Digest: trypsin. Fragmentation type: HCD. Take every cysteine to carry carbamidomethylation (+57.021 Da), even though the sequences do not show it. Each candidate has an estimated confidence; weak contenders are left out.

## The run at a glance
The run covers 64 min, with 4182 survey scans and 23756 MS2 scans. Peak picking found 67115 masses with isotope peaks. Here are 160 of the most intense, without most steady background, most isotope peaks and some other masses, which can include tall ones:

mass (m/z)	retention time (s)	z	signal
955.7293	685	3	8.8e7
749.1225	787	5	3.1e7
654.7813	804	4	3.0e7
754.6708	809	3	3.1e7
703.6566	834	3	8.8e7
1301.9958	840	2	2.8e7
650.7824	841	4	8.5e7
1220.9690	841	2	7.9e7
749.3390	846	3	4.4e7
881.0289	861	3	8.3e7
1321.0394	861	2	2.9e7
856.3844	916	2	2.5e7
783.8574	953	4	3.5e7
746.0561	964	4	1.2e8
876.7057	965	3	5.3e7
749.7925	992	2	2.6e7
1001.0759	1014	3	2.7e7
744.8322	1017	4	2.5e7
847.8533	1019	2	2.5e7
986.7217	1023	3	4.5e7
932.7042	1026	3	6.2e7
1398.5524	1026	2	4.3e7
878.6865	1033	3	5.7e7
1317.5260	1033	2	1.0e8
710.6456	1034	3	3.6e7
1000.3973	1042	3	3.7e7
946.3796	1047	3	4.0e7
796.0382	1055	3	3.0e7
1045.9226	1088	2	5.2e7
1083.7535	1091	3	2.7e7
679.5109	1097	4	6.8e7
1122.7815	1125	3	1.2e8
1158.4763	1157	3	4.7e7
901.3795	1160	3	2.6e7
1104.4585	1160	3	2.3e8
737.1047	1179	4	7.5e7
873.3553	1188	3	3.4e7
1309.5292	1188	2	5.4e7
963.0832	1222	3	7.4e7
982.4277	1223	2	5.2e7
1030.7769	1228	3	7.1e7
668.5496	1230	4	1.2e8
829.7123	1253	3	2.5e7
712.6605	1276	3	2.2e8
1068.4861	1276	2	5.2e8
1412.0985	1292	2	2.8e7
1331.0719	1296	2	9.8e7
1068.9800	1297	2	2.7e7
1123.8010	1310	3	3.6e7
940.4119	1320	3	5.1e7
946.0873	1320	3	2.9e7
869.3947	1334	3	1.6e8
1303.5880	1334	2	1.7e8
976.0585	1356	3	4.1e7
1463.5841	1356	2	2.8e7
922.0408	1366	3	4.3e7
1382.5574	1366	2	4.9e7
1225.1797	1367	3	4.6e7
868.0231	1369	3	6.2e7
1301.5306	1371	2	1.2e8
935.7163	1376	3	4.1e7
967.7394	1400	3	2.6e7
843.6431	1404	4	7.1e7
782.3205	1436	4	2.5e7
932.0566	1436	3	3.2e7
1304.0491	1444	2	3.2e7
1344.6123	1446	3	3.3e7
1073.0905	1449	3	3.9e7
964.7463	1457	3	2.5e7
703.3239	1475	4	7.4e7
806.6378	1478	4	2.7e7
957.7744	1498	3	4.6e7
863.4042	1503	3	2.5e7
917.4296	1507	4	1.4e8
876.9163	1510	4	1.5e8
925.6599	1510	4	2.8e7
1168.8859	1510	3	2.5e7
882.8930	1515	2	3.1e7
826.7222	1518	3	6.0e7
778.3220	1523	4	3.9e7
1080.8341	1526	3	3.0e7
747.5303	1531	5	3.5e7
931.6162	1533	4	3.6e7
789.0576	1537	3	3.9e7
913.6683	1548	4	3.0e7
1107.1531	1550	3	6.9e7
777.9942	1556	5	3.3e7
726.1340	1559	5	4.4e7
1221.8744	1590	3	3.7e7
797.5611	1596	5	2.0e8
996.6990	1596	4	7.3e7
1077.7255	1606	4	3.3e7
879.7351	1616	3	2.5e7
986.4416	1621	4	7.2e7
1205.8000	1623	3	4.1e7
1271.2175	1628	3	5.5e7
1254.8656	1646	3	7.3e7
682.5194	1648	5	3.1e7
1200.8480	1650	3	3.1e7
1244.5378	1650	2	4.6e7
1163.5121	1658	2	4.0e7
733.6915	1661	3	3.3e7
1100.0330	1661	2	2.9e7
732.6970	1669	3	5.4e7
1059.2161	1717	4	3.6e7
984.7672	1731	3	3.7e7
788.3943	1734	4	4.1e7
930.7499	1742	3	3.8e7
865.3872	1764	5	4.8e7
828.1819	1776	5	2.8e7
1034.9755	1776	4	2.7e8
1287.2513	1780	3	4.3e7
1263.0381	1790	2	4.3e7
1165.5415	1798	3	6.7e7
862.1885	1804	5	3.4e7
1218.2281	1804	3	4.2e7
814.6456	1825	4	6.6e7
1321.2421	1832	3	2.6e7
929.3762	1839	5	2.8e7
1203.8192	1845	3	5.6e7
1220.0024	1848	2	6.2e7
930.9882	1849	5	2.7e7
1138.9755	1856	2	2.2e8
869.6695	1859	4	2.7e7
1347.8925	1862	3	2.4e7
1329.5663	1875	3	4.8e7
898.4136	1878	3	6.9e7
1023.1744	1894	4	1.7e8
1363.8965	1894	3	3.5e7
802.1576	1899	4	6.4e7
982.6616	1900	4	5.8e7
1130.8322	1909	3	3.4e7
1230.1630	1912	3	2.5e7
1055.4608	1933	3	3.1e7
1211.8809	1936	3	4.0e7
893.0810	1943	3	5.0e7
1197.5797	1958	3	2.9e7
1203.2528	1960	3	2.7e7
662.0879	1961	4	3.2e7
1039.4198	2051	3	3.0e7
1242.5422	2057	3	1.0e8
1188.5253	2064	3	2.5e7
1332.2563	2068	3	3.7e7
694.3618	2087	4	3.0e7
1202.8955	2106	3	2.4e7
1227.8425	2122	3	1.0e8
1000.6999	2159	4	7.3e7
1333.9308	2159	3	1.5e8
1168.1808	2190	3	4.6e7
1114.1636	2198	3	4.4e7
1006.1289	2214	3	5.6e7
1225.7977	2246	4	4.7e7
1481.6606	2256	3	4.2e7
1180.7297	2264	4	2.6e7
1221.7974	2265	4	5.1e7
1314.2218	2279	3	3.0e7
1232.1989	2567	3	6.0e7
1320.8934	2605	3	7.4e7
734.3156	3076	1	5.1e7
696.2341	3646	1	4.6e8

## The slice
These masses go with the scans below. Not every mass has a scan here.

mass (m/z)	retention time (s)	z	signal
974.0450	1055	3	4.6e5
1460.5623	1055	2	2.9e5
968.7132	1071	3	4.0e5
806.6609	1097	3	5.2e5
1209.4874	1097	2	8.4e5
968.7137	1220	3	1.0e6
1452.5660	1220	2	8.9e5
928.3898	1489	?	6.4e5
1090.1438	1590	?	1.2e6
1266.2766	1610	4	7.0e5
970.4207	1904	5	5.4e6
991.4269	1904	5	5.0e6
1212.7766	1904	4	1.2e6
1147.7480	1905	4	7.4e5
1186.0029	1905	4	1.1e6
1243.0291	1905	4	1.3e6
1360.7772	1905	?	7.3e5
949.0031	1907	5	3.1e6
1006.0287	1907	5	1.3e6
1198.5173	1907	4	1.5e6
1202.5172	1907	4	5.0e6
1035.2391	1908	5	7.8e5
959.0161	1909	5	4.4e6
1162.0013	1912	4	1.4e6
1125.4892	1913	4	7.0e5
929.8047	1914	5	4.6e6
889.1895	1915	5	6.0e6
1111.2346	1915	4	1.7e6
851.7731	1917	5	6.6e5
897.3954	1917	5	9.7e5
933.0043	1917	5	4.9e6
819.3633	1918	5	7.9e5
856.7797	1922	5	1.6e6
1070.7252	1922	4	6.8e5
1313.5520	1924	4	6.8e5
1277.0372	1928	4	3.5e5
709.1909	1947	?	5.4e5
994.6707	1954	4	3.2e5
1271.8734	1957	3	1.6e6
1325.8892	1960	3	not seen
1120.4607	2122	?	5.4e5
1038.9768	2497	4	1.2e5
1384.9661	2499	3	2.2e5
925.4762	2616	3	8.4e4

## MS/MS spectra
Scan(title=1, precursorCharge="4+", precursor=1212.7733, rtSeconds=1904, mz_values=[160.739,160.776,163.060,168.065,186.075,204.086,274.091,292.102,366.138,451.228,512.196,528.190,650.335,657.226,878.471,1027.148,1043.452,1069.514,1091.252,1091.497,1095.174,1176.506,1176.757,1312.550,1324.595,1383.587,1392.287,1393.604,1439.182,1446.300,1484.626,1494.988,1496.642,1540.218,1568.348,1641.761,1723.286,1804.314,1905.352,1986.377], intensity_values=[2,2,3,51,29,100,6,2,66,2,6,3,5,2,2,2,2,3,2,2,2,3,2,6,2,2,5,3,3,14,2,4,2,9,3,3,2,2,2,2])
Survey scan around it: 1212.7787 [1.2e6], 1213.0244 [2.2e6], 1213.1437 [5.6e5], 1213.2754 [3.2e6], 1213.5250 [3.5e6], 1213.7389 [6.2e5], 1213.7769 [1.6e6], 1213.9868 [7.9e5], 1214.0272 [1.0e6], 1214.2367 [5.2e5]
Suggested sequence: AEIHGGSLINLTWTAPGDDYDHGTAHK with an N-glycan of about 1972 Da, composition not settled
Probability: 90%
Annotated peaks:
oxonium HexNAc-2H2O	168.065
oxonium HexNAc-H2O	186.075
oxonium HexNAc	204.086
oxonium HexHexNAc	366.138
b4+	451.228
oxonium HexHexNAcFuc	512.196
oxonium Hex2HexNAc	528.190
y6+	650.335
b9+	878.471
Y1+++	1027.148
y9+	1043.452
y12+	1312.550
y13+	1383.587
y14+	1484.626
Y1++	1540.218
Y2++	1641.761

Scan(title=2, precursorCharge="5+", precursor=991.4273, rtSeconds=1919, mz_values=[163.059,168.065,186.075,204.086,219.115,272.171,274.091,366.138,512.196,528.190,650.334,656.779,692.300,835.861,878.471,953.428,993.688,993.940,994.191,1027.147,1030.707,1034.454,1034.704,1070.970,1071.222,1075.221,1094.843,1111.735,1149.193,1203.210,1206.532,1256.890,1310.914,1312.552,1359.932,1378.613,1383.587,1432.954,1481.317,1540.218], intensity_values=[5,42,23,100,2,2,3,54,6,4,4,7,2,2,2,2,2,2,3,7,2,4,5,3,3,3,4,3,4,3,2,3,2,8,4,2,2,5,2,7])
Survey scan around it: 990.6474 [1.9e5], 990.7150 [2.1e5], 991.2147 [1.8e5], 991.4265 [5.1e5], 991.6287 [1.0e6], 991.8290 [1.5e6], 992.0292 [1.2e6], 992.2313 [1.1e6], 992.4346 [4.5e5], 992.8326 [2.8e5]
Suggested sequence: unidentified

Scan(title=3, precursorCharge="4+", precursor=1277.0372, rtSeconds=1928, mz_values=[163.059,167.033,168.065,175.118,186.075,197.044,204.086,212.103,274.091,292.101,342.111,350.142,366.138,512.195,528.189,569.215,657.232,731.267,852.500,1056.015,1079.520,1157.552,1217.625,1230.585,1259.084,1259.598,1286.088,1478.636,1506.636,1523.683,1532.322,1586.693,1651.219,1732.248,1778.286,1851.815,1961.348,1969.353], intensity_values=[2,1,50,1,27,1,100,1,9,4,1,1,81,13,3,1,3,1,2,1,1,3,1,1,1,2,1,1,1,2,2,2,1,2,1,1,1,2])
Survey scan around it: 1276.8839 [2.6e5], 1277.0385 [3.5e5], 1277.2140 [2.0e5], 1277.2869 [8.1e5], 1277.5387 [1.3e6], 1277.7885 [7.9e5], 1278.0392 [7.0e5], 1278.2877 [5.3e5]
Suggested sequence: unidentified

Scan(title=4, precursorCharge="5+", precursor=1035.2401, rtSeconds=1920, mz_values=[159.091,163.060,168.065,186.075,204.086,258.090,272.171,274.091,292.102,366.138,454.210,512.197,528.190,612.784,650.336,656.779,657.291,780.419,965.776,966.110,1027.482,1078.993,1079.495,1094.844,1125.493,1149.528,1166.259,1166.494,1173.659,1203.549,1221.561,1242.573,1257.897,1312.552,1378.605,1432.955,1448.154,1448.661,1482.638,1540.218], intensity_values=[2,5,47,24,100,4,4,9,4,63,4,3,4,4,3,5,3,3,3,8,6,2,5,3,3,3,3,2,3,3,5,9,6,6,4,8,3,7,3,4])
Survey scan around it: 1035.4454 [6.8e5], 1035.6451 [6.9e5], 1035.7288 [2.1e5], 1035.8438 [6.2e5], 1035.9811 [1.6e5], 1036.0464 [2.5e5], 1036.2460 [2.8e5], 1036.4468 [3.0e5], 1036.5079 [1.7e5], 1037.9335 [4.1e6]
Suggested sequence: not identified

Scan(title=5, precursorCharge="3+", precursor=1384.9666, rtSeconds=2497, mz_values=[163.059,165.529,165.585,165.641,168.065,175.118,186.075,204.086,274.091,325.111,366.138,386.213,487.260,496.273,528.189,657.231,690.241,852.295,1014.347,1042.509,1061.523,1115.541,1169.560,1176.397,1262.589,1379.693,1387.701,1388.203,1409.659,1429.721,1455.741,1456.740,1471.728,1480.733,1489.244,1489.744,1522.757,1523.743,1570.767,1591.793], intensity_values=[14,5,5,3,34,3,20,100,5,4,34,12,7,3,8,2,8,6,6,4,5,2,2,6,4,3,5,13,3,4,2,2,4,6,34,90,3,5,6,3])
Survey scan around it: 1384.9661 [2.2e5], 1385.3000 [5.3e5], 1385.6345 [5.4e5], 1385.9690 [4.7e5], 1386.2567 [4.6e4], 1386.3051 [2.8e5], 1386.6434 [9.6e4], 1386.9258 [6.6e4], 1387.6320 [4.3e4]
Suggested sequence: IPSPTLFGNDINSVLFTTQNQTPNR plus an N-glycan near 1378 Da; its composition is open
Probability: 90%
Annotated peaks:
oxonium HexNAc-2H2O	168.065
y1+	175.118
oxonium HexNAc-H2O	186.075
oxonium HexNAc	204.086
oxonium HexHexNAc	366.138
y3+	386.213
y4+	487.260
b5+	496.273
oxonium Hex2HexNAc	528.189
b10+	1042.509
Y0++	1387.701
Y0++ isotope	1388.203
b14+	1455.741
b14+ isotope	1456.740
Y1++	1489.244
Y1++ isotope	1489.744

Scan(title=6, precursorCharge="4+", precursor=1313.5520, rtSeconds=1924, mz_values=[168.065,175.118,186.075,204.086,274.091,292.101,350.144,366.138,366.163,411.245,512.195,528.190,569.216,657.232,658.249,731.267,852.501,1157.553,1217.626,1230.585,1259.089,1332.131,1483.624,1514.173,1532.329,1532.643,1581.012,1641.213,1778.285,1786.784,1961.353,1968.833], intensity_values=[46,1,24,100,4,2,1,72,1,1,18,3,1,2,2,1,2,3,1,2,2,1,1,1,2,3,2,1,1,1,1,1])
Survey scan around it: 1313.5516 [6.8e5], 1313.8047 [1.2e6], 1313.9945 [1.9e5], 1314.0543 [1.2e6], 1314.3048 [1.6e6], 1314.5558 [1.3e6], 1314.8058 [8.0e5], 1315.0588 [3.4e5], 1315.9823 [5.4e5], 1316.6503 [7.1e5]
Suggested sequence: GQFQTFNASYDTINLHVR with an N-glycan of about 3139 Da, composition not settled, taking the precursor as the M+1 isotope peak
Probability: 90%
Annotated peaks:
oxonium HexNAc-2H2O	168.065
y1+	175.118
oxonium HexNAc-H2O	186.075
oxonium HexNAc	204.086
oxonium NeuAc-H2O	274.091
oxonium NeuAc	292.101
oxonium HexHexNAc	366.138
y3+	411.245
oxonium HexHexNAcFuc	512.195
oxonium Hex2HexNAc	528.190
oxonium HexHexNAcNeuAc	657.232
y7+	852.501
Y1++	1157.553
y10+	1217.626
Y1+Fuc++	1230.585
Y2++	1259.089
Y2+Fuc++	1332.131

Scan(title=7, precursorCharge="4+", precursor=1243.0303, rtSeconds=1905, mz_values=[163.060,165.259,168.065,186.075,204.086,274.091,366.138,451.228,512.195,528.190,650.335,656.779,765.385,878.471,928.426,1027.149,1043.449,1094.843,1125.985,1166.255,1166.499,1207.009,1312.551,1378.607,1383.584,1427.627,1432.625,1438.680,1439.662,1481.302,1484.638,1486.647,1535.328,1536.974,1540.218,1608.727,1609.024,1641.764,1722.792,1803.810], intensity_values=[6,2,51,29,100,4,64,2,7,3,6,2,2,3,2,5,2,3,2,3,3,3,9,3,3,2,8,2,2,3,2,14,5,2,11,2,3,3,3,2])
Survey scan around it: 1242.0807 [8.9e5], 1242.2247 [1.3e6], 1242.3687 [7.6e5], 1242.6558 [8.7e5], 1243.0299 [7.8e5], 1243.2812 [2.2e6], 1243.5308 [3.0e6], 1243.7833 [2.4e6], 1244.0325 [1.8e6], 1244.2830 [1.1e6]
Suggested sequence: AEIHGGSLINLTWTAPGDDYDHGTAHK carrying about 2093 Da of N-glycan of unsettled composition
Probability: 90%
Annotated peaks:
oxonium HexNAc-2H2O	168.065
oxonium HexNAc-H2O	186.075
oxonium HexNAc	204.086
oxonium HexHexNAc	366.138
b4+	451.228
oxonium HexHexNAcFuc	512.195
oxonium Hex2HexNAc	528.190
y6+	650.335
y12++	656.779
b8+	765.385
b9+	878.471
y8+	928.426
Y1+++	1027.149
y9+	1043.449
Y2+++	1094.843
y12+	1312.551
y13+	1383.584
Y0++	1438.680
y14+	1484.638
Y1++	1540.218
Y2++	1641.764
Y3++	1722.792
Y4++	1803.810

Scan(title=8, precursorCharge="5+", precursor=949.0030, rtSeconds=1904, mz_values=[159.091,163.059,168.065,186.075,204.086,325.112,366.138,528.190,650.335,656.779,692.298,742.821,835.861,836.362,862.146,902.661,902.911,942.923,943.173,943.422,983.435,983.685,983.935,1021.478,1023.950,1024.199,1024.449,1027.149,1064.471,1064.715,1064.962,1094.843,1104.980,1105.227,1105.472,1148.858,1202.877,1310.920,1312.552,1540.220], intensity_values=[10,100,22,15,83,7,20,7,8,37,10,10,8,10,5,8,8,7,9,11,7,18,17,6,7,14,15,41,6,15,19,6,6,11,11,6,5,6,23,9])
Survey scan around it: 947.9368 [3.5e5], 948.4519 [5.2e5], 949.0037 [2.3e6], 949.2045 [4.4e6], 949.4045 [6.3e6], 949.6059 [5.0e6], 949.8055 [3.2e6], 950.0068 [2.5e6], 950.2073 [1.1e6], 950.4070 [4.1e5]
Suggested sequence: AEIHGGSLIN(HexNAc2Hex9)LTWTAPGDDYDHGTAHK
Probability: 90%
Annotated peaks:
imm. W	159.091
oxonium HexNAc-2H2O	168.065
oxonium HexNAc-H2O	186.075
oxonium HexNAc	204.086
oxonium HexHexNAc	366.138
oxonium Hex2HexNAc	528.190
y6+	650.335
y12++	656.779
y13++	692.298
y14++	742.821
y15++	835.861
y15++ isotope	836.362
y17++	942.923
y17++ isotope	943.422
Y1+++	1027.149
Y2+++	1094.843
Y3+++	1148.858
Y4+++	1202.877
y12+	1312.552
Y1++	1540.220

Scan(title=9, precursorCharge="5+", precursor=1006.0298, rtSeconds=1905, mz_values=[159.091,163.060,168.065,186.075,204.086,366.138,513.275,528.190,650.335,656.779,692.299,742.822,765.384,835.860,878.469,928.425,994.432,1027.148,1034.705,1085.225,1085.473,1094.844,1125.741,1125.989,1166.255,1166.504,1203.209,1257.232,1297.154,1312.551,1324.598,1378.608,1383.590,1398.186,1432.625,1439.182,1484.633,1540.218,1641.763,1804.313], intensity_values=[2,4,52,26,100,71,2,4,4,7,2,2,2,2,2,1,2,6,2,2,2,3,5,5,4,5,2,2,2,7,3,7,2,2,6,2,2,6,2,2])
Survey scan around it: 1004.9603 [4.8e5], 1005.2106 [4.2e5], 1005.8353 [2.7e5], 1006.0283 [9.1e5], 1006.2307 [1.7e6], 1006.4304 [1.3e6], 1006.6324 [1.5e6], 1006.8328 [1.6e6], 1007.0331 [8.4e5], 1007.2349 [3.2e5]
Suggested sequence: AEIHGGSLIN(HexNAc5Hex7)LTWTAPGDDYDHGTAHK
Probability: 90%
Annotated peaks:
imm. W	159.091
oxonium HexNAc-2H2O	168.065
oxonium HexNAc-H2O	186.075
oxonium HexNAc	204.086
oxonium HexHexNAc	366.138
y5+	513.275
oxonium Hex2HexNAc	528.190
y6+	650.335
y12++	656.779
y13++	692.299
y14++	742.822
b8+	765.384
y15++	835.860
b9+	878.469
y8+	928.425
Y1+++	1027.148
Y2+++	1094.844
y12+	1312.551
y13+	1383.590
y14+	1484.633
Y1++	1540.218
Y2++	1641.763

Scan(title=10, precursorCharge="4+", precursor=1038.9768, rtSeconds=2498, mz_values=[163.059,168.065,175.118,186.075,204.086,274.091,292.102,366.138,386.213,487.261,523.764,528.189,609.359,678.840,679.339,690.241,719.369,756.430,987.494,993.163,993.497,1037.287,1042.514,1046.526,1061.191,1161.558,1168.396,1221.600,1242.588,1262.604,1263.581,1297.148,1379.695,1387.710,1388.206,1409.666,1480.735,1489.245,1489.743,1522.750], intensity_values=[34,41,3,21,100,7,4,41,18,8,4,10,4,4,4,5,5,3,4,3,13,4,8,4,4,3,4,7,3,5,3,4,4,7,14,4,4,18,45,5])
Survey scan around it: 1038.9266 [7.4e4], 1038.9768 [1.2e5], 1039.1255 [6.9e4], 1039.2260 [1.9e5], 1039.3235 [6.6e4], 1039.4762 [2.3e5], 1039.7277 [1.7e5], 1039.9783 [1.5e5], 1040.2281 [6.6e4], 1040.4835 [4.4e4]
Suggested sequence: IPSPTLFGNDINSVLFTTQNQTPNR carrying about 1378 Da of N-glycan of unsettled composition
Probability: 90%
Annotated peaks:
oxonium HexNAc-2H2O	168.065
y1+	175.118
oxonium HexNAc-H2O	186.075
oxonium HexNAc	204.086
oxonium HexHexNAc	366.138
y3+	386.213
y4+	487.261
oxonium Hex2HexNAc	528.189
b6+	609.359
b7+	756.430
Y1+++	993.163
b10+	1042.514
Y0++	1387.710
Y0++ isotope	1388.206
Y1++	1489.245
Y1++ isotope	1489.743

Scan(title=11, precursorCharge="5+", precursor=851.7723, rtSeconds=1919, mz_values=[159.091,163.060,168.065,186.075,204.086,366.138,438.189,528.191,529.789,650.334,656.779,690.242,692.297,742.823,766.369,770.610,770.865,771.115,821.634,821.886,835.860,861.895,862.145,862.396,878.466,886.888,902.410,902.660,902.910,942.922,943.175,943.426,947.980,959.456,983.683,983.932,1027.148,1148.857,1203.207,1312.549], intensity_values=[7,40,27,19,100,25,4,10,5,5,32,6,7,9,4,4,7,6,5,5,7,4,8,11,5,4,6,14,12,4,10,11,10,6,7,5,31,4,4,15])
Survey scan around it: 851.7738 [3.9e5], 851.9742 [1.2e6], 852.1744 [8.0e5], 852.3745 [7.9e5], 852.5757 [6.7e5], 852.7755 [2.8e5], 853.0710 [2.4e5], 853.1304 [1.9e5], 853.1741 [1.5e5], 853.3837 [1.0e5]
Suggested sequence: AEIHGGSLIN(HexNAc2Hex6)LTWTAPGDDYDHGTAHK
Probability: 90%
Annotated peaks:
imm. W	159.091
oxonium HexNAc-2H2O	168.065
oxonium HexNAc-H2O	186.075
oxonium HexNAc	204.086
oxonium HexHexNAc	366.138
y12+++	438.189
oxonium Hex2HexNAc	528.191
y6+	650.334
y12++	656.779
y13++	692.297
y14++	742.823
Y1++++	770.610
Y1++++ isotope	770.865
Y1++++ 2nd isotope	771.115
y15++	835.860
Y3++++	861.895
Y3++++ isotope	862.145
Y3++++ 2nd isotope	862.396
b9+	878.466
Y4++++	902.410
Y4++++ isotope	902.660
Y4++++ 2nd isotope	902.910
y17++	942.922
Y0+++	959.456
Y1+++	1027.148
Y3+++	1148.857
y12+	1312.549

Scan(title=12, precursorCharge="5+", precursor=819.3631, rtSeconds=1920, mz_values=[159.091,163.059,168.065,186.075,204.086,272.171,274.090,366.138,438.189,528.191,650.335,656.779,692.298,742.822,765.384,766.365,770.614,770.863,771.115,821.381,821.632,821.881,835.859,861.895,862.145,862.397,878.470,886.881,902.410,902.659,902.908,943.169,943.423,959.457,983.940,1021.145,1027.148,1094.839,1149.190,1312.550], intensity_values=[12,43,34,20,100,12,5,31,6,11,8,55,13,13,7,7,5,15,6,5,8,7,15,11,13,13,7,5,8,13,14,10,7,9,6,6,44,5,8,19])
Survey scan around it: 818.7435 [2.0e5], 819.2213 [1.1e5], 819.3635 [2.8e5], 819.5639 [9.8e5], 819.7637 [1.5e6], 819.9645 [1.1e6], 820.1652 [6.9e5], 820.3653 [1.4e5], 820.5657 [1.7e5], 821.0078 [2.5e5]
Suggested sequence: AEIHGGSLIN(HexNAc2Hex5)LTWTAPGDDYDHGTAHK
Probability: 90%
Annotated peaks:
imm. W	159.091
oxonium HexNAc-2H2O	168.065
oxonium HexNAc-H2O	186.075
oxonium HexNAc	204.086
oxonium HexHexNAc	366.138
y12+++	438.189
oxonium Hex2HexNAc	528.191
y6+	650.335
y12++	656.779
y13++	692.298
y14++	742.822
b8+	765.384
Y1++++	770.614
Y1++++ isotope	770.863
Y1++++ 2nd isotope	771.115
Y2++++	821.381
Y2++++ isotope	821.632
Y2++++ 2nd isotope	821.881
y15++	835.859
Y3++++	861.895
Y3++++ isotope	862.145
Y3++++ 2nd isotope	862.397
b9+	878.470
Y4++++	902.410
Y4++++ isotope	902.659
Y4++++ 2nd isotope	902.908
Y0+++	959.457
Y1+++	1027.148
Y2+++	1094.839
y12+	1312.550

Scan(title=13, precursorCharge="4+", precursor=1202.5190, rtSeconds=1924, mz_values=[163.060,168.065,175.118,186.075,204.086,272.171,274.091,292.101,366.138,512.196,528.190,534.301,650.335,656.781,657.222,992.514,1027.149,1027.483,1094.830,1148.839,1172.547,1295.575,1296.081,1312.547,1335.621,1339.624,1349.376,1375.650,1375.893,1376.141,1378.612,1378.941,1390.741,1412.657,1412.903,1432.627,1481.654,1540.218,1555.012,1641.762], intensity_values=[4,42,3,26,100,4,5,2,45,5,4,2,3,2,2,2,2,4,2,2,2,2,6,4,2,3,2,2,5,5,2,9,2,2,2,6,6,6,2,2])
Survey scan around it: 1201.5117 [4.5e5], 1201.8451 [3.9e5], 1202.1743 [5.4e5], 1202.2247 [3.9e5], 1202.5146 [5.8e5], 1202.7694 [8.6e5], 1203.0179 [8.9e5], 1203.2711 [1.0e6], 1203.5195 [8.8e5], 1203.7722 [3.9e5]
Suggested sequence: unknown

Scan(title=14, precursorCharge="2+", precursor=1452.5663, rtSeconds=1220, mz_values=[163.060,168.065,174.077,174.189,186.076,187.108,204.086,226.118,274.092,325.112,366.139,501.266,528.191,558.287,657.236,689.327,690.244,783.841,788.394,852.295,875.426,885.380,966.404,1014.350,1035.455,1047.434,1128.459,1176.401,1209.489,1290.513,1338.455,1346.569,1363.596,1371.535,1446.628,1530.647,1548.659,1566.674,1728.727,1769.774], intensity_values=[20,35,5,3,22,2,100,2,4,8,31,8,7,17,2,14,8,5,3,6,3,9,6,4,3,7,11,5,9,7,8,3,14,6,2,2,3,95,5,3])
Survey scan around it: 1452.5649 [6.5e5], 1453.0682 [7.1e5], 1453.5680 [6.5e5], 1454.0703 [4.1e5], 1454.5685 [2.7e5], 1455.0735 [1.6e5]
Suggested sequence: DVNCSVMGPQEK, glycosylated (about 1541 Da of glycan, composition uncertain)
Probability: 90%
Annotated peaks:
oxonium HexNAc-2H2O	168.065
oxonium HexNAc-H2O	186.076
a2+	187.108
oxonium HexNAc	204.086
internal PQ	226.118
oxonium HexHexNAc	366.139
y4+	501.266
oxonium Hex2HexNAc	528.191
y5+	558.287
y6+	689.327
Y1++	783.841
y7+	788.394
y8+	875.426
Y2++	885.380
Y3++	966.404
y9+	1035.455
Y4++	1047.434
Y5++	1128.459
Y0+	1363.596
Y1+	1566.674

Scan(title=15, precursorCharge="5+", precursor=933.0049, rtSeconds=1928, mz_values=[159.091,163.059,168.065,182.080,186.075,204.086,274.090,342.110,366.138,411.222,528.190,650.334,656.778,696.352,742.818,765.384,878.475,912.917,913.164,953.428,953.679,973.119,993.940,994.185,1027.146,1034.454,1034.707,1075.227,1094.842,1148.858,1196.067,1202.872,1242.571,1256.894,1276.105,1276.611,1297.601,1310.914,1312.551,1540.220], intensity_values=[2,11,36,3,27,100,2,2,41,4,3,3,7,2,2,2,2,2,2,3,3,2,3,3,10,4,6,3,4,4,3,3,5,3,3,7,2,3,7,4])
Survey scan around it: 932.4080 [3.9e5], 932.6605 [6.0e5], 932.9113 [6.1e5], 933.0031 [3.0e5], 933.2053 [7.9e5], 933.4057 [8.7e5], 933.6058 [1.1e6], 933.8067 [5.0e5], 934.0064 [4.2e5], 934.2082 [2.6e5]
Suggested sequence: not identified

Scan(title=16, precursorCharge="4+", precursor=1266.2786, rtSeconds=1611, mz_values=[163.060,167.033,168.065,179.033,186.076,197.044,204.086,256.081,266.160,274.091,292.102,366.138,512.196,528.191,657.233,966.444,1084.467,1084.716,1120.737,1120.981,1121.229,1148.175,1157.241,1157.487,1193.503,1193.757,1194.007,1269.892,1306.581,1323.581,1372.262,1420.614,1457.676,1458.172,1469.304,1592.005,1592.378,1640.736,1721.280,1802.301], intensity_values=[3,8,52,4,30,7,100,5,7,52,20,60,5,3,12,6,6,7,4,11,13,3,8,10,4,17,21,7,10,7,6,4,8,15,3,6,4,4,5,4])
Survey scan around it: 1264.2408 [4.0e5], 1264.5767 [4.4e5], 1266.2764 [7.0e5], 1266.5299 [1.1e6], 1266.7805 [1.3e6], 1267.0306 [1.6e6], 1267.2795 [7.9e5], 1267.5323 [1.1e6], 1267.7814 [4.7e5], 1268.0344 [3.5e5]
Suggested sequence: not identified

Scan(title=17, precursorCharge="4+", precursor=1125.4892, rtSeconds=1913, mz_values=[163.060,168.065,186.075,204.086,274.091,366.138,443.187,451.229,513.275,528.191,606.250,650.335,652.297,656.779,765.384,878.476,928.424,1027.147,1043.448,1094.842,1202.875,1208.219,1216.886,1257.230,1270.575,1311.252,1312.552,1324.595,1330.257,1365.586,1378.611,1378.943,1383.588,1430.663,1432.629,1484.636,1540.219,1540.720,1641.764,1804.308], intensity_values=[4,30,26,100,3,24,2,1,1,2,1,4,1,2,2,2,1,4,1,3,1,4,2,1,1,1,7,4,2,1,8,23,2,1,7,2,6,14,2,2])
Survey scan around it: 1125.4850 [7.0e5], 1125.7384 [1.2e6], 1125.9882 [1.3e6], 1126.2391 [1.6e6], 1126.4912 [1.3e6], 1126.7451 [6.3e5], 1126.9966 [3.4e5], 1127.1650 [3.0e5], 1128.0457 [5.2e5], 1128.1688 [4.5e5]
Suggested sequence: AEIHGGSLIN(HexNAc4Hex5)LTWTAPGDDYDHGTAHK
Probability: 90%
Annotated peaks:
oxonium HexNAc-2H2O	168.065
oxonium HexNAc-H2O	186.075
oxonium HexNAc	204.086
oxonium HexHexNAc	366.138
b4+	451.229
y5+	513.275
oxonium Hex2HexNAc	528.191
y6+	650.335
b7+	652.297
y12++	656.779
b8+	765.384
b9+	878.476
y8+	928.424
Y1+++	1027.147
y9+	1043.448
Y2+++	1094.842
Y4+++	1202.875
y12+	1312.552
y13-H2O+	1365.586
y13+	1383.588
y14+	1484.636
Y1++	1540.219
Y1++ isotope	1540.720
Y2++	1641.764

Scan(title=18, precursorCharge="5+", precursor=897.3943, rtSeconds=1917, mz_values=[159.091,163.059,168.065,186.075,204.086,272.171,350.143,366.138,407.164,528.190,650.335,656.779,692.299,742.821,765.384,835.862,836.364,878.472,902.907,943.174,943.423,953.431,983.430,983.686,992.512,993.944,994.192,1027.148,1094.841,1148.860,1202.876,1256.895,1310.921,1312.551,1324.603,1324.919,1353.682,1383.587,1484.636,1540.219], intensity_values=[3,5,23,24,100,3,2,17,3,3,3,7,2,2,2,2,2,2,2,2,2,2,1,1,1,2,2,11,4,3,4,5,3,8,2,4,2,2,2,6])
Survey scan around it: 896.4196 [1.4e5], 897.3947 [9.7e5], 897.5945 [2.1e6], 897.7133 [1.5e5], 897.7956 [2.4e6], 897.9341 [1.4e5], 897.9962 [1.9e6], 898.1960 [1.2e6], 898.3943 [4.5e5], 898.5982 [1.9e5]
Suggested sequence: AEIHGGSLIN(HexNAc4Hex4Fuc1)LTWTAPGDDYDHGTAHK
Probability: 90%
Annotated peaks:
imm. W	159.091
oxonium HexNAc-2H2O	168.065
oxonium HexNAc-H2O	186.075
oxonium HexNAc	204.086
oxonium HexHexNAc	366.138
oxonium Hex2HexNAc	528.190
y6+	650.335
y12++	656.779
y13++	692.299
y14++	742.821
b8+	765.384
y15++	835.862
y15++ isotope	836.364
b9+	878.472
b10+	992.512
Y1+++	1027.148
Y2+++	1094.841
Y3+++	1148.860
Y4+++	1202.876
Y5+++	1256.895
y12+	1312.551
y13+	1383.587
y14+	1484.636
Y1++	1540.219

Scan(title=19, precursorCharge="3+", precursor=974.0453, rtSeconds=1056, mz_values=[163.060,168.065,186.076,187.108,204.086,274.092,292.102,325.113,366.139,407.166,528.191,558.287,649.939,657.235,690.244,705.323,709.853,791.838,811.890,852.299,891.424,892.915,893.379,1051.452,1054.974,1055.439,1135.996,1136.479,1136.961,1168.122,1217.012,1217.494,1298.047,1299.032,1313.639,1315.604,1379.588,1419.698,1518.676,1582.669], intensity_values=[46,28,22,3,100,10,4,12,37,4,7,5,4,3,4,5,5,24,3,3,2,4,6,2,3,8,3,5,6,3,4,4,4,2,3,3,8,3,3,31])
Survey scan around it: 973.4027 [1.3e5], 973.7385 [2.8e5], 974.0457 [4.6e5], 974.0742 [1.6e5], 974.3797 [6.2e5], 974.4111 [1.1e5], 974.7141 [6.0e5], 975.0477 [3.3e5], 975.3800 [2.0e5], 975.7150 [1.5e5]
Suggested sequence: DVNCSVM(ox)GPQEK plus an N-glycan near 1541 Da; its composition is open
Probability: 90%
Annotated peaks:
oxonium HexNAc-2H2O	168.065
oxonium HexNAc-H2O	186.076
a2+	187.108
oxonium HexNAc	204.086
oxonium HexHexNAc	366.139
oxonium Hex2HexNAc	528.191
y5+	558.287
Y3+++	649.939
y6+	705.323
Y1++	791.838
y8+	891.424
Y2++	893.379
y9+	1051.452
Y4++	1055.439
Y5++	1136.479
Y0+	1379.588
Y1+	1582.669

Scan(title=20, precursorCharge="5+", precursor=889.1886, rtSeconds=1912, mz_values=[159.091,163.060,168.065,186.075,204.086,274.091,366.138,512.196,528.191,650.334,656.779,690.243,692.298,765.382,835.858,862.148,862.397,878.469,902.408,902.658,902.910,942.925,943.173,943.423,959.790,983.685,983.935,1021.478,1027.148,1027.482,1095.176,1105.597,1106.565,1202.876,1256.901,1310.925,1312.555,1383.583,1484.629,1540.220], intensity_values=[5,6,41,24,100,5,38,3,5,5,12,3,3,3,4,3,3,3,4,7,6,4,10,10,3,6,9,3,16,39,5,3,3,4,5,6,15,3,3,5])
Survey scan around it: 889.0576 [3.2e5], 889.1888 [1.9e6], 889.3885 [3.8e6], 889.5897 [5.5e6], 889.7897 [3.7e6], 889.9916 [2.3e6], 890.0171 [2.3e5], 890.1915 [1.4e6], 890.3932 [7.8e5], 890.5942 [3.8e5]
Suggested sequence: AEIHGGSLINLTWTAPGDDYDHGTAHK carrying about 1566 Da of N-glycan of unsettled composition
Probability: 90%
Annotated peaks:
imm. W	159.091
oxonium HexNAc-2H2O	168.065
oxonium HexNAc-H2O	186.075
oxonium HexNAc	204.086
oxonium HexHexNAc	366.138
oxonium HexHexNAcFuc	512.196
oxonium Hex2HexNAc	528.191
y6+	650.334
y12++	656.779
y13++	692.298
b8+	765.382
y15++	835.858
b9+	878.469
Y4++++	902.408
Y4++++ isotope	902.658
Y4++++ 2nd isotope	902.910
y17++	942.925
Y1+++	1027.148
Y1+++ isotope	1027.482
b11+	1105.597
Y4+++	1202.876
Y5+++	1256.901
y12+	1312.555
y13+	1383.583
y14+	1484.629
Y1++	1540.220

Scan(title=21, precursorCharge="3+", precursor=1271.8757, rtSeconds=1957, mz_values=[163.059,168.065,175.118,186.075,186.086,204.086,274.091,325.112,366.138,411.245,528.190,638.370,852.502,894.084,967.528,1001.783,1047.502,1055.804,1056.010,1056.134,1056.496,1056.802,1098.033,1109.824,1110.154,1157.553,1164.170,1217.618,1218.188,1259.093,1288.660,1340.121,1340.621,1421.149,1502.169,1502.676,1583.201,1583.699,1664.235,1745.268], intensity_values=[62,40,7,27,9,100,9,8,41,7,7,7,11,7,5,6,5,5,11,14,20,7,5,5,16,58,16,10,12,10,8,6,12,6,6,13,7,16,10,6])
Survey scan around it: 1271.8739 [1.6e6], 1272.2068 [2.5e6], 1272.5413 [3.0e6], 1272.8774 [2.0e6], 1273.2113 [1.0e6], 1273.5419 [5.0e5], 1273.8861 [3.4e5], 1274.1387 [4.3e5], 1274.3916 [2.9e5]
Suggested sequence: GQFQTFNASYDTINLHVR carrying about 1703 Da of N-glycan of unsettled composition
Probability: 90%
Annotated peaks:
oxonium HexNAc-2H2O	168.065
y1+	175.118
oxonium HexNAc-H2O	186.075
b2+	186.086
oxonium HexNAc	204.086
oxonium HexHexNAc	366.138
y3+	411.245
oxonium Hex2HexNAc	528.190
y5+	638.370
y7+	852.502
y8+	967.528
Y5+++	1001.783
Y0++	1056.010
Y1++	1157.553
y10+	1217.618
Y2++	1259.093
y11+	1288.660
Y3++	1340.121
Y3++ isotope	1340.621
Y4++	1421.149
Y5++	1502.169
Y5++ isotope	1502.676

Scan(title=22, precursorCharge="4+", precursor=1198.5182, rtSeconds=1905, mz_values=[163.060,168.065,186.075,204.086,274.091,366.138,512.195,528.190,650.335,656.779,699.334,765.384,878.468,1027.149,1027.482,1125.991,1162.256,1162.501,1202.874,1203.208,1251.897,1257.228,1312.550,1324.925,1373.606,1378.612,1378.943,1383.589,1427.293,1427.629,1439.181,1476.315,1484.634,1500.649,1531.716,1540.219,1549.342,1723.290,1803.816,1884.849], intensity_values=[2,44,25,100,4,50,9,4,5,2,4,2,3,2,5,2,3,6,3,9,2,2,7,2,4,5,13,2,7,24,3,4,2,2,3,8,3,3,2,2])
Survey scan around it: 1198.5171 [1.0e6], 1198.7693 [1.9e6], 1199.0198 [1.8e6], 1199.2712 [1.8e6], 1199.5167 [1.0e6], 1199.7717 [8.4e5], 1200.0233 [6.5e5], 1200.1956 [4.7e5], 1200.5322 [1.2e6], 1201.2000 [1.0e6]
Suggested sequence: AEIHGGSLINLTWTAPGDDYDHGTAHK with an N-glycan of about 1915 Da, composition not settled
Probability: 90%
Annotated peaks:
oxonium HexNAc-2H2O	168.065
oxonium HexNAc-H2O	186.075
oxonium HexNAc	204.086
oxonium HexHexNAc	366.138
oxonium HexHexNAcFuc	512.195
oxonium Hex2HexNAc	528.190
y6+	650.335
y12++	656.779
b8+	765.384
b9+	878.468
Y1+++	1027.149
Y1+++ isotope	1027.482
Y4+++	1202.874
Y4+++ isotope	1203.208
y12+	1312.550
y13+	1383.589
y14+	1484.634
Y1++	1540.219
Y4++	1803.816
y17+	1884.849

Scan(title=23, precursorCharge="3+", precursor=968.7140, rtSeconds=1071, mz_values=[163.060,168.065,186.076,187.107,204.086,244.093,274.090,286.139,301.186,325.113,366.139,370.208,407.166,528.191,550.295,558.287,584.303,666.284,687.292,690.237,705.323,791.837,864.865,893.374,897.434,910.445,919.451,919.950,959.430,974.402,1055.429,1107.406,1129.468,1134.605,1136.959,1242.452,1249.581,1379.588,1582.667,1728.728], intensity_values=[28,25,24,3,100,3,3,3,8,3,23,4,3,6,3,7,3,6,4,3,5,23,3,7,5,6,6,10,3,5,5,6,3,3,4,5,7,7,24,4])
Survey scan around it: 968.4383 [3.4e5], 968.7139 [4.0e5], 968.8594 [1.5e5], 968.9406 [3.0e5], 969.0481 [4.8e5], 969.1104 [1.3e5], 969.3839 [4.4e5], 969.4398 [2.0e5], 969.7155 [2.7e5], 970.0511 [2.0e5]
Suggested sequence: not identified

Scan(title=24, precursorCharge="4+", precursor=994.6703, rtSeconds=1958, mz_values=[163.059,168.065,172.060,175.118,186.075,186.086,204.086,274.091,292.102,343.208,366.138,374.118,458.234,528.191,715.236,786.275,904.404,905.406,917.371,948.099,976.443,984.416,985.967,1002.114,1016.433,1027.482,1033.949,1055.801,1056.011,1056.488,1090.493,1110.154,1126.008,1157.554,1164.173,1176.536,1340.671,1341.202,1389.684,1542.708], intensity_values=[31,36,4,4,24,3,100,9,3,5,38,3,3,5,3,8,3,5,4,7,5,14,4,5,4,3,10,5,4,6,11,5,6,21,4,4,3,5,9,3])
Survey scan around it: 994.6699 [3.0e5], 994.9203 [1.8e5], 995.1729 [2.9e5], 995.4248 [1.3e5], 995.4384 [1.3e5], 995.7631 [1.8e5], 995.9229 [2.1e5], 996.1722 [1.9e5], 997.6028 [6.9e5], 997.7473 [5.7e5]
Suggested sequence: unknown

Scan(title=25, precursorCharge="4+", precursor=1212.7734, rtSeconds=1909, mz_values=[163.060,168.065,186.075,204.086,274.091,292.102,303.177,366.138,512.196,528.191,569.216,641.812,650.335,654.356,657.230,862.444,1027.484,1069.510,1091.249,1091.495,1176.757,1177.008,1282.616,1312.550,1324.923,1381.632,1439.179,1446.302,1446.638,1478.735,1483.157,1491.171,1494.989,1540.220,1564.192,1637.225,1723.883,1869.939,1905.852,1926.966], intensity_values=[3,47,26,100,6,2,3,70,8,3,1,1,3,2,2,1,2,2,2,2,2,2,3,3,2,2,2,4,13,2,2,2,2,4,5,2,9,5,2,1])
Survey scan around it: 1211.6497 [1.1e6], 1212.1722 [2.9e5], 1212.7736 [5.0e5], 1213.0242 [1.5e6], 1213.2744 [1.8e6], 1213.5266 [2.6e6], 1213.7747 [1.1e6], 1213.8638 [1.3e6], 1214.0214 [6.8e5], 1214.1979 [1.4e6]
Suggested sequence: unassigned

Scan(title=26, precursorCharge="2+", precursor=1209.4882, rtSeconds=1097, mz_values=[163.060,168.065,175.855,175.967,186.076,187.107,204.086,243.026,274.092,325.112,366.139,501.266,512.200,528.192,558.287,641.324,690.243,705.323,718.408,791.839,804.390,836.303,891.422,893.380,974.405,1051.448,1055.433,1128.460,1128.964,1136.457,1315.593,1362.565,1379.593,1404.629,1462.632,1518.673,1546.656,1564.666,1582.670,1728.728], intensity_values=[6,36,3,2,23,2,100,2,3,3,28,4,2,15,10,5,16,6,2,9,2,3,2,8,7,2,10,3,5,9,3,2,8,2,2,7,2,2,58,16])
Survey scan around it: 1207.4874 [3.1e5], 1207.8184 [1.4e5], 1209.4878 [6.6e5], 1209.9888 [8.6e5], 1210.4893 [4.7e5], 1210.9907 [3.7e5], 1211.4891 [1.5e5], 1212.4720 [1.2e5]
Suggested sequence: DVNCSVM(ox)GPQEK with an N-glycan of about 1038 Da, composition not settled
Probability: 90%
Annotated peaks:
oxonium HexNAc-2H2O	168.065
oxonium HexNAc-H2O	186.076
a2+	187.107
oxonium HexNAc	204.086
oxonium HexHexNAc	366.139
y4+	501.266
oxonium HexHexNAcFuc	512.200
oxonium Hex2HexNAc	528.192
y5+	558.287
y6-CH4SO+	641.324
y6+	705.323
Y1++	791.839
y7+	804.390
y8+	891.422
Y2++	893.380
Y3++	974.405
y9+	1051.448
Y4++	1055.433
Y5++	1136.457
Y0+	1379.593
Y1+	1582.670
Y1+Fuc+	1728.728

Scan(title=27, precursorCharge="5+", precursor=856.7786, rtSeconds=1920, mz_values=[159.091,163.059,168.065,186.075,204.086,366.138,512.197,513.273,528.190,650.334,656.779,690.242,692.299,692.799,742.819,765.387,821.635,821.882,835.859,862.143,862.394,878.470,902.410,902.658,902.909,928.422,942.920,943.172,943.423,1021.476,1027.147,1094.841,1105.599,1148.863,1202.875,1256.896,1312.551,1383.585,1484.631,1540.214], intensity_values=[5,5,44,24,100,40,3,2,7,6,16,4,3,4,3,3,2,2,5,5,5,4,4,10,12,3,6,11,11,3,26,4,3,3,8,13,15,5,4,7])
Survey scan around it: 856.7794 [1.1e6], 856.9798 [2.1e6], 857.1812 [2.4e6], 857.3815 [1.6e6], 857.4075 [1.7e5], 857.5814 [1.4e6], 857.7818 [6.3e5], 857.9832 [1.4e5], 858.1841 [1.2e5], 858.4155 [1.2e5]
Suggested sequence: AEIHGGSLIN(HexNAc3Hex4Fuc1)LTWTAPGDDYDHGTAHK
Probability: 90%
Annotated peaks:
imm. W	159.091
oxonium HexNAc-2H2O	168.065
oxonium HexNAc-H2O	186.075
oxonium HexNAc	204.086
oxonium HexHexNAc	366.138
oxonium HexHexNAcFuc	512.197
y5+	513.273
oxonium Hex2HexNAc	528.190
y6+	650.334
y12++	656.779
y13++	692.299
y13++ isotope	692.799
y14++	742.819
b8+	765.387
y15++	835.859
b9+	878.470
Y4++++	902.410
Y4++++ isotope	902.658
Y4++++ 2nd isotope	902.909
y8+	928.422
y17++	942.920
y17++ isotope	943.423
Y1+++	1027.147
Y2+++	1094.841
b11+	1105.599
Y3+++	1148.863
Y4+++	1202.875
Y5+++	1256.896
y12+	1312.551
y13+	1383.585
y14+	1484.631
Y1++	1540.214

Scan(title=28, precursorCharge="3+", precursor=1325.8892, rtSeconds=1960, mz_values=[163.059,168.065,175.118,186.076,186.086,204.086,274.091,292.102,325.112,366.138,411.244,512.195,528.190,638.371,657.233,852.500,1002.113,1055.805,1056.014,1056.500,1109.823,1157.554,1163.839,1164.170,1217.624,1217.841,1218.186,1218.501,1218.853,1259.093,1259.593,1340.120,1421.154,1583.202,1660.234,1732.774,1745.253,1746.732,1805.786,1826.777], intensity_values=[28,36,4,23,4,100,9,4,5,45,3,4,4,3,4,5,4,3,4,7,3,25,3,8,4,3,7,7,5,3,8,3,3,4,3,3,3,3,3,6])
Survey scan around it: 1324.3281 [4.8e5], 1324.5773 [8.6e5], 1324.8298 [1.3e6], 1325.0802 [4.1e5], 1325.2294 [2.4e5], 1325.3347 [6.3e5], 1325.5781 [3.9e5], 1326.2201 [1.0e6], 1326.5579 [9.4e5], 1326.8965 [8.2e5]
Suggested sequence: GQFQTFNASYDTINLHVR carrying about 1865 Da of N-glycan of unsettled composition
Probability: 90%
Annotated peaks:
oxonium HexNAc-2H2O	168.065
y1+	175.118
oxonium HexNAc-H2O	186.076
b2+	186.086
oxonium HexNAc	204.086
oxonium HexHexNAc	366.138
y3+	411.244
oxonium Hex2HexNAc	528.190
y5+	638.371
y7+	852.500
Y0++	1056.014
Y1++	1157.554
y10+	1217.624
Y2++	1259.093
Y2++ isotope	1259.593
Y3++	1340.120
Y4++	1421.154

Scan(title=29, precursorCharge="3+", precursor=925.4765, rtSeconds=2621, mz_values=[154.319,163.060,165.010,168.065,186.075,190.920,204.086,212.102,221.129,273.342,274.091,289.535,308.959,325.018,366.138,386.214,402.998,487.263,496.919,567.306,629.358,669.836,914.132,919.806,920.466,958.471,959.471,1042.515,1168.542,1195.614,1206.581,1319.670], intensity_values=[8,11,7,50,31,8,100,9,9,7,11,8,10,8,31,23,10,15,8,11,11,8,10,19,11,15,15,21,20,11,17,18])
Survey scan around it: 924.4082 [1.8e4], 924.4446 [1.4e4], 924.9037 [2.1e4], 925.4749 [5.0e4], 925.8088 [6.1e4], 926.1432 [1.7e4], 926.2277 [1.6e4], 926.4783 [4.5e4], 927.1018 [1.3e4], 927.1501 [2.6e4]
Suggested sequence: IPSPTLFGNDINSVLFTTQNQTPNR
Probability: 90%
Annotated peaks:
y3+	386.214
y4+	487.263
parent-NH3+++	919.806
y8+	958.471
y8+ isotope	959.471
b10+	1042.515
y10+	1206.581
y11+	1319.670

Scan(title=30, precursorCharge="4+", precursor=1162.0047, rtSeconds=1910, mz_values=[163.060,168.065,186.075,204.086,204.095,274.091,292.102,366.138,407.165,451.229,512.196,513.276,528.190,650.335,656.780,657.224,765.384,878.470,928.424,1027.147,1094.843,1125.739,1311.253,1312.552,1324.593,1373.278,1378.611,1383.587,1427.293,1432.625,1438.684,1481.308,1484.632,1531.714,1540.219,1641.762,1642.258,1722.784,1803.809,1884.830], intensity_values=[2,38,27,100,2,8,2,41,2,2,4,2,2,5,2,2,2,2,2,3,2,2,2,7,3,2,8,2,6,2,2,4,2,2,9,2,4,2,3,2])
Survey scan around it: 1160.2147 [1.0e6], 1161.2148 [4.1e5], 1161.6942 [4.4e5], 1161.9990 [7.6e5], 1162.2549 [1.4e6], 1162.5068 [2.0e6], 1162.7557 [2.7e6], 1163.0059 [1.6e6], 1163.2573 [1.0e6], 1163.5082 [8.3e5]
Suggested sequence: AEIHGGSLINLTWTAPGDDYDHGTAHK with an N-glycan of about 1769 Da, composition not settled
Probability: 90%
Annotated peaks:
oxonium HexNAc-2H2O	168.065
oxonium HexNAc-H2O	186.075
oxonium HexNAc	204.086
oxonium HexHexNAc	366.138
b4+	451.229
oxonium HexHexNAcFuc	512.196
y5+	513.276
oxonium Hex2HexNAc	528.190
y6+	650.335
y12++	656.780
b8+	765.384
b9+	878.470
y8+	928.424
Y1+++	1027.147
Y2+++	1094.843
y12+	1312.552
y13+	1383.587
Y0++	1438.684
y14+	1484.632
Y1++	1540.219
Y2++	1641.762
Y2++ isotope	1642.258
Y3++	1722.784
Y4++	1803.809
y17+	1884.830

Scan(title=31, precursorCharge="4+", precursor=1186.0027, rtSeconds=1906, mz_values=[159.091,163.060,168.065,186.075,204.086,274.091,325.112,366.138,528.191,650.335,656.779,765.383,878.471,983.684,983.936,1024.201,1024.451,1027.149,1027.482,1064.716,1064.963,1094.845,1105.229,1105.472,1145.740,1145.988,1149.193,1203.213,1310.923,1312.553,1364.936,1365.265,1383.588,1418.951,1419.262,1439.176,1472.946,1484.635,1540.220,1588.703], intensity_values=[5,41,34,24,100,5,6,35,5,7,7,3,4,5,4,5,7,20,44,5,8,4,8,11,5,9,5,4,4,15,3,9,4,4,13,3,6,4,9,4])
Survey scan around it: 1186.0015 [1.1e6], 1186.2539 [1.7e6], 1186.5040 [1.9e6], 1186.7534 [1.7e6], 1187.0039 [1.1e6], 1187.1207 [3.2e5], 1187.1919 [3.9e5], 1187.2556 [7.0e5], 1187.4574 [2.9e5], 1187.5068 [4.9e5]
Suggested sequence: AEIHGGSLINLTWTAPGDDYDHGTAHK with an N-glycan of about 1865 Da, composition not settled
Probability: 90%
Annotated peaks:
imm. W	159.091
oxonium HexNAc-2H2O	168.065
oxonium HexNAc-H2O	186.075
oxonium HexNAc	204.086
oxonium HexHexNAc	366.138
oxonium Hex2HexNAc	528.191
y6+	650.335
y12++	656.779
b8+	765.383
b9+	878.471
Y1+++	1027.149
Y1+++ isotope	1027.482
Y2+++	1094.845
y12+	1312.553
y13+	1383.588
y14+	1484.635
Y1++	1540.220

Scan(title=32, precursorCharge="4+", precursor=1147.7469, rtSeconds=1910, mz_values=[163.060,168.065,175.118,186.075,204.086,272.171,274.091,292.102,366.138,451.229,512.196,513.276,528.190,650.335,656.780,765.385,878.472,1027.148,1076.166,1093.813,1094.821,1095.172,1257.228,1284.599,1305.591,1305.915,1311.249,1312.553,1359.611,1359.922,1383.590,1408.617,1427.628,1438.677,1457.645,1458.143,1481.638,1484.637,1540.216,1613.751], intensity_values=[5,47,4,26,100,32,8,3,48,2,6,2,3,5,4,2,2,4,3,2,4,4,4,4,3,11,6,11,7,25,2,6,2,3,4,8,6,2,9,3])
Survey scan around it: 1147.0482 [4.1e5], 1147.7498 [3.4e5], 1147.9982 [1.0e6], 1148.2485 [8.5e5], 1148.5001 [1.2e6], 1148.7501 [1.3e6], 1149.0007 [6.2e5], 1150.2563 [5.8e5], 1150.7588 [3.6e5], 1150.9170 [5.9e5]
Suggested sequence: AEIHGGSLINLTWTAPGDDYDHGTAHK plus an N-glycan near 1712 Da; its composition is open
Probability: 90%
Annotated peaks:
oxonium HexNAc-2H2O	168.065
oxonium HexNAc-H2O	186.075
oxonium HexNAc	204.086
oxonium HexHexNAc	366.138
b4+	451.229
oxonium HexHexNAcFuc	512.196
y5+	513.276
oxonium Hex2HexNAc	528.190
y6+	650.335
y12++	656.780
b8+	765.385
b9+	878.472
Y1+++	1027.148
y12+	1312.553
y13+	1383.590
Y0++	1438.677
y14+	1484.637
Y1++	1540.216

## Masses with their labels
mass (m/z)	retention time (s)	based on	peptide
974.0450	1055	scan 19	DVNCSVM(ox)GPQEK, glycosylated (about 1541 Da of glycan, composition uncertain)
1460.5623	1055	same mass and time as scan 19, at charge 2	DVNCSVM(ox)GPQEK plus an N-glycan near 1541 Da; its composition is open
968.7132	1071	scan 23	unknown
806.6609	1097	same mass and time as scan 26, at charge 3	DVNCSVM(ox)GPQEK plus an N-glycan near 1038 Da; its composition is open
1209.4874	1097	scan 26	DVNCSVM(ox)GPQEK plus an N-glycan near 1038 Da; its composition is open
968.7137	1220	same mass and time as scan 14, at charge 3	DVNCSVMGPQEK plus an N-glycan near 1541 Da; its composition is open
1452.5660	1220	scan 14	DVNCSVMGPQEK, glycosylated (about 1541 Da of glycan, composition uncertain)
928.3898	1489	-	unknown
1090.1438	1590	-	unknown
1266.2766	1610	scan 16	unknown
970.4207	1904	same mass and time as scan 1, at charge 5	AEIHGGSLINLTWTAPGDDYDHGTAHK with an N-glycan of about 1972 Da, composition not settled
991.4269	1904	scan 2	unknown
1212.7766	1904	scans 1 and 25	AEIHGGSLINLTWTAPGDDYDHGTAHK plus an N-glycan near 1972 Da; its composition is open
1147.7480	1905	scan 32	AEIHGGSLINLTWTAPGDDYDHGTAHK carrying about 1712 Da of N-glycan of unsettled composition
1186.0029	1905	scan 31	AEIHGGSLINLTWTAPGDDYDHGTAHK carrying about 1865 Da of N-glycan of unsettled composition
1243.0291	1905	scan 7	AEIHGGSLINLTWTAPGDDYDHGTAHK plus an N-glycan near 2093 Da; its composition is open
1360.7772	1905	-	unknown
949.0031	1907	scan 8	AEIHGGSLIN(HexNAc2Hex9)LTWTAPGDDYDHGTAHK
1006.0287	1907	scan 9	AEIHGGSLIN(HexNAc5Hex7)LTWTAPGDDYDHGTAHK
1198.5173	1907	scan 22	AEIHGGSLINLTWTAPGDDYDHGTAHK carrying about 1915 Da of N-glycan of unsettled composition
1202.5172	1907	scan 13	unknown
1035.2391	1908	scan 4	unknown
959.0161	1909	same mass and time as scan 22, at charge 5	AEIHGGSLINLTWTAPGDDYDHGTAHK plus an N-glycan near 1915 Da; its composition is open
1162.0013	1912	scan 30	AEIHGGSLINLTWTAPGDDYDHGTAHK with an N-glycan of about 1769 Da, composition not settled
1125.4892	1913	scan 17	AEIHGGSLIN(HexNAc4Hex5)LTWTAPGDDYDHGTAHK
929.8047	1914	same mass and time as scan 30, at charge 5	AEIHGGSLINLTWTAPGDDYDHGTAHK, glycosylated (about 1769 Da of glycan, composition uncertain)
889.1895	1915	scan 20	AEIHGGSLINLTWTAPGDDYDHGTAHK, glycosylated (about 1566 Da of glycan, composition uncertain)
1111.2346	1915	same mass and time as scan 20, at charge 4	AEIHGGSLINLTWTAPGDDYDHGTAHK plus an N-glycan near 1566 Da; its composition is open
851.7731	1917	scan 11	AEIHGGSLIN(HexNAc2Hex6)LTWTAPGDDYDHGTAHK
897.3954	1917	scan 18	AEIHGGSLIN(HexNAc4Hex4Fuc1)LTWTAPGDDYDHGTAHK
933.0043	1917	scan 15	unknown
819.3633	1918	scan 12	AEIHGGSLIN(HexNAc2Hex5)LTWTAPGDDYDHGTAHK
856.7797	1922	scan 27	AEIHGGSLIN(HexNAc3Hex4Fuc1)LTWTAPGDDYDHGTAHK
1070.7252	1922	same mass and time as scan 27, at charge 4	AEIHGGSLIN(HexNAc3Hex4Fuc1)LTWTAPGDDYDHGTAHK
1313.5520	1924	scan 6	GQFQTFNASYDTINLHVR with an N-glycan of about 3139 Da, composition not settled, taking the precursor as the M+1 isotope peak
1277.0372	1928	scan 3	unknown
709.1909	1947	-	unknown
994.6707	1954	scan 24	unknown
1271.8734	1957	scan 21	GQFQTFNASYDTINLHVR with an N-glycan of about 1703 Da, composition not settled
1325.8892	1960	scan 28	GQFQTFNASYDTINLHVR carrying about 1865 Da of N-glycan of unsettled composition
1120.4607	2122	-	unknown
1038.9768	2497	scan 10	IPSPTLFGNDINSVLFTTQNQTPNR, glycosylated (about 1378 Da of glycan, composition uncertain)
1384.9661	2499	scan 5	IPSPTLFGNDINSVLFTTQNQTPNR with an N-glycan of about 1378 Da, composition not settled
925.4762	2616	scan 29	IPSPTLFGNDINSVLFTTQNQTPNR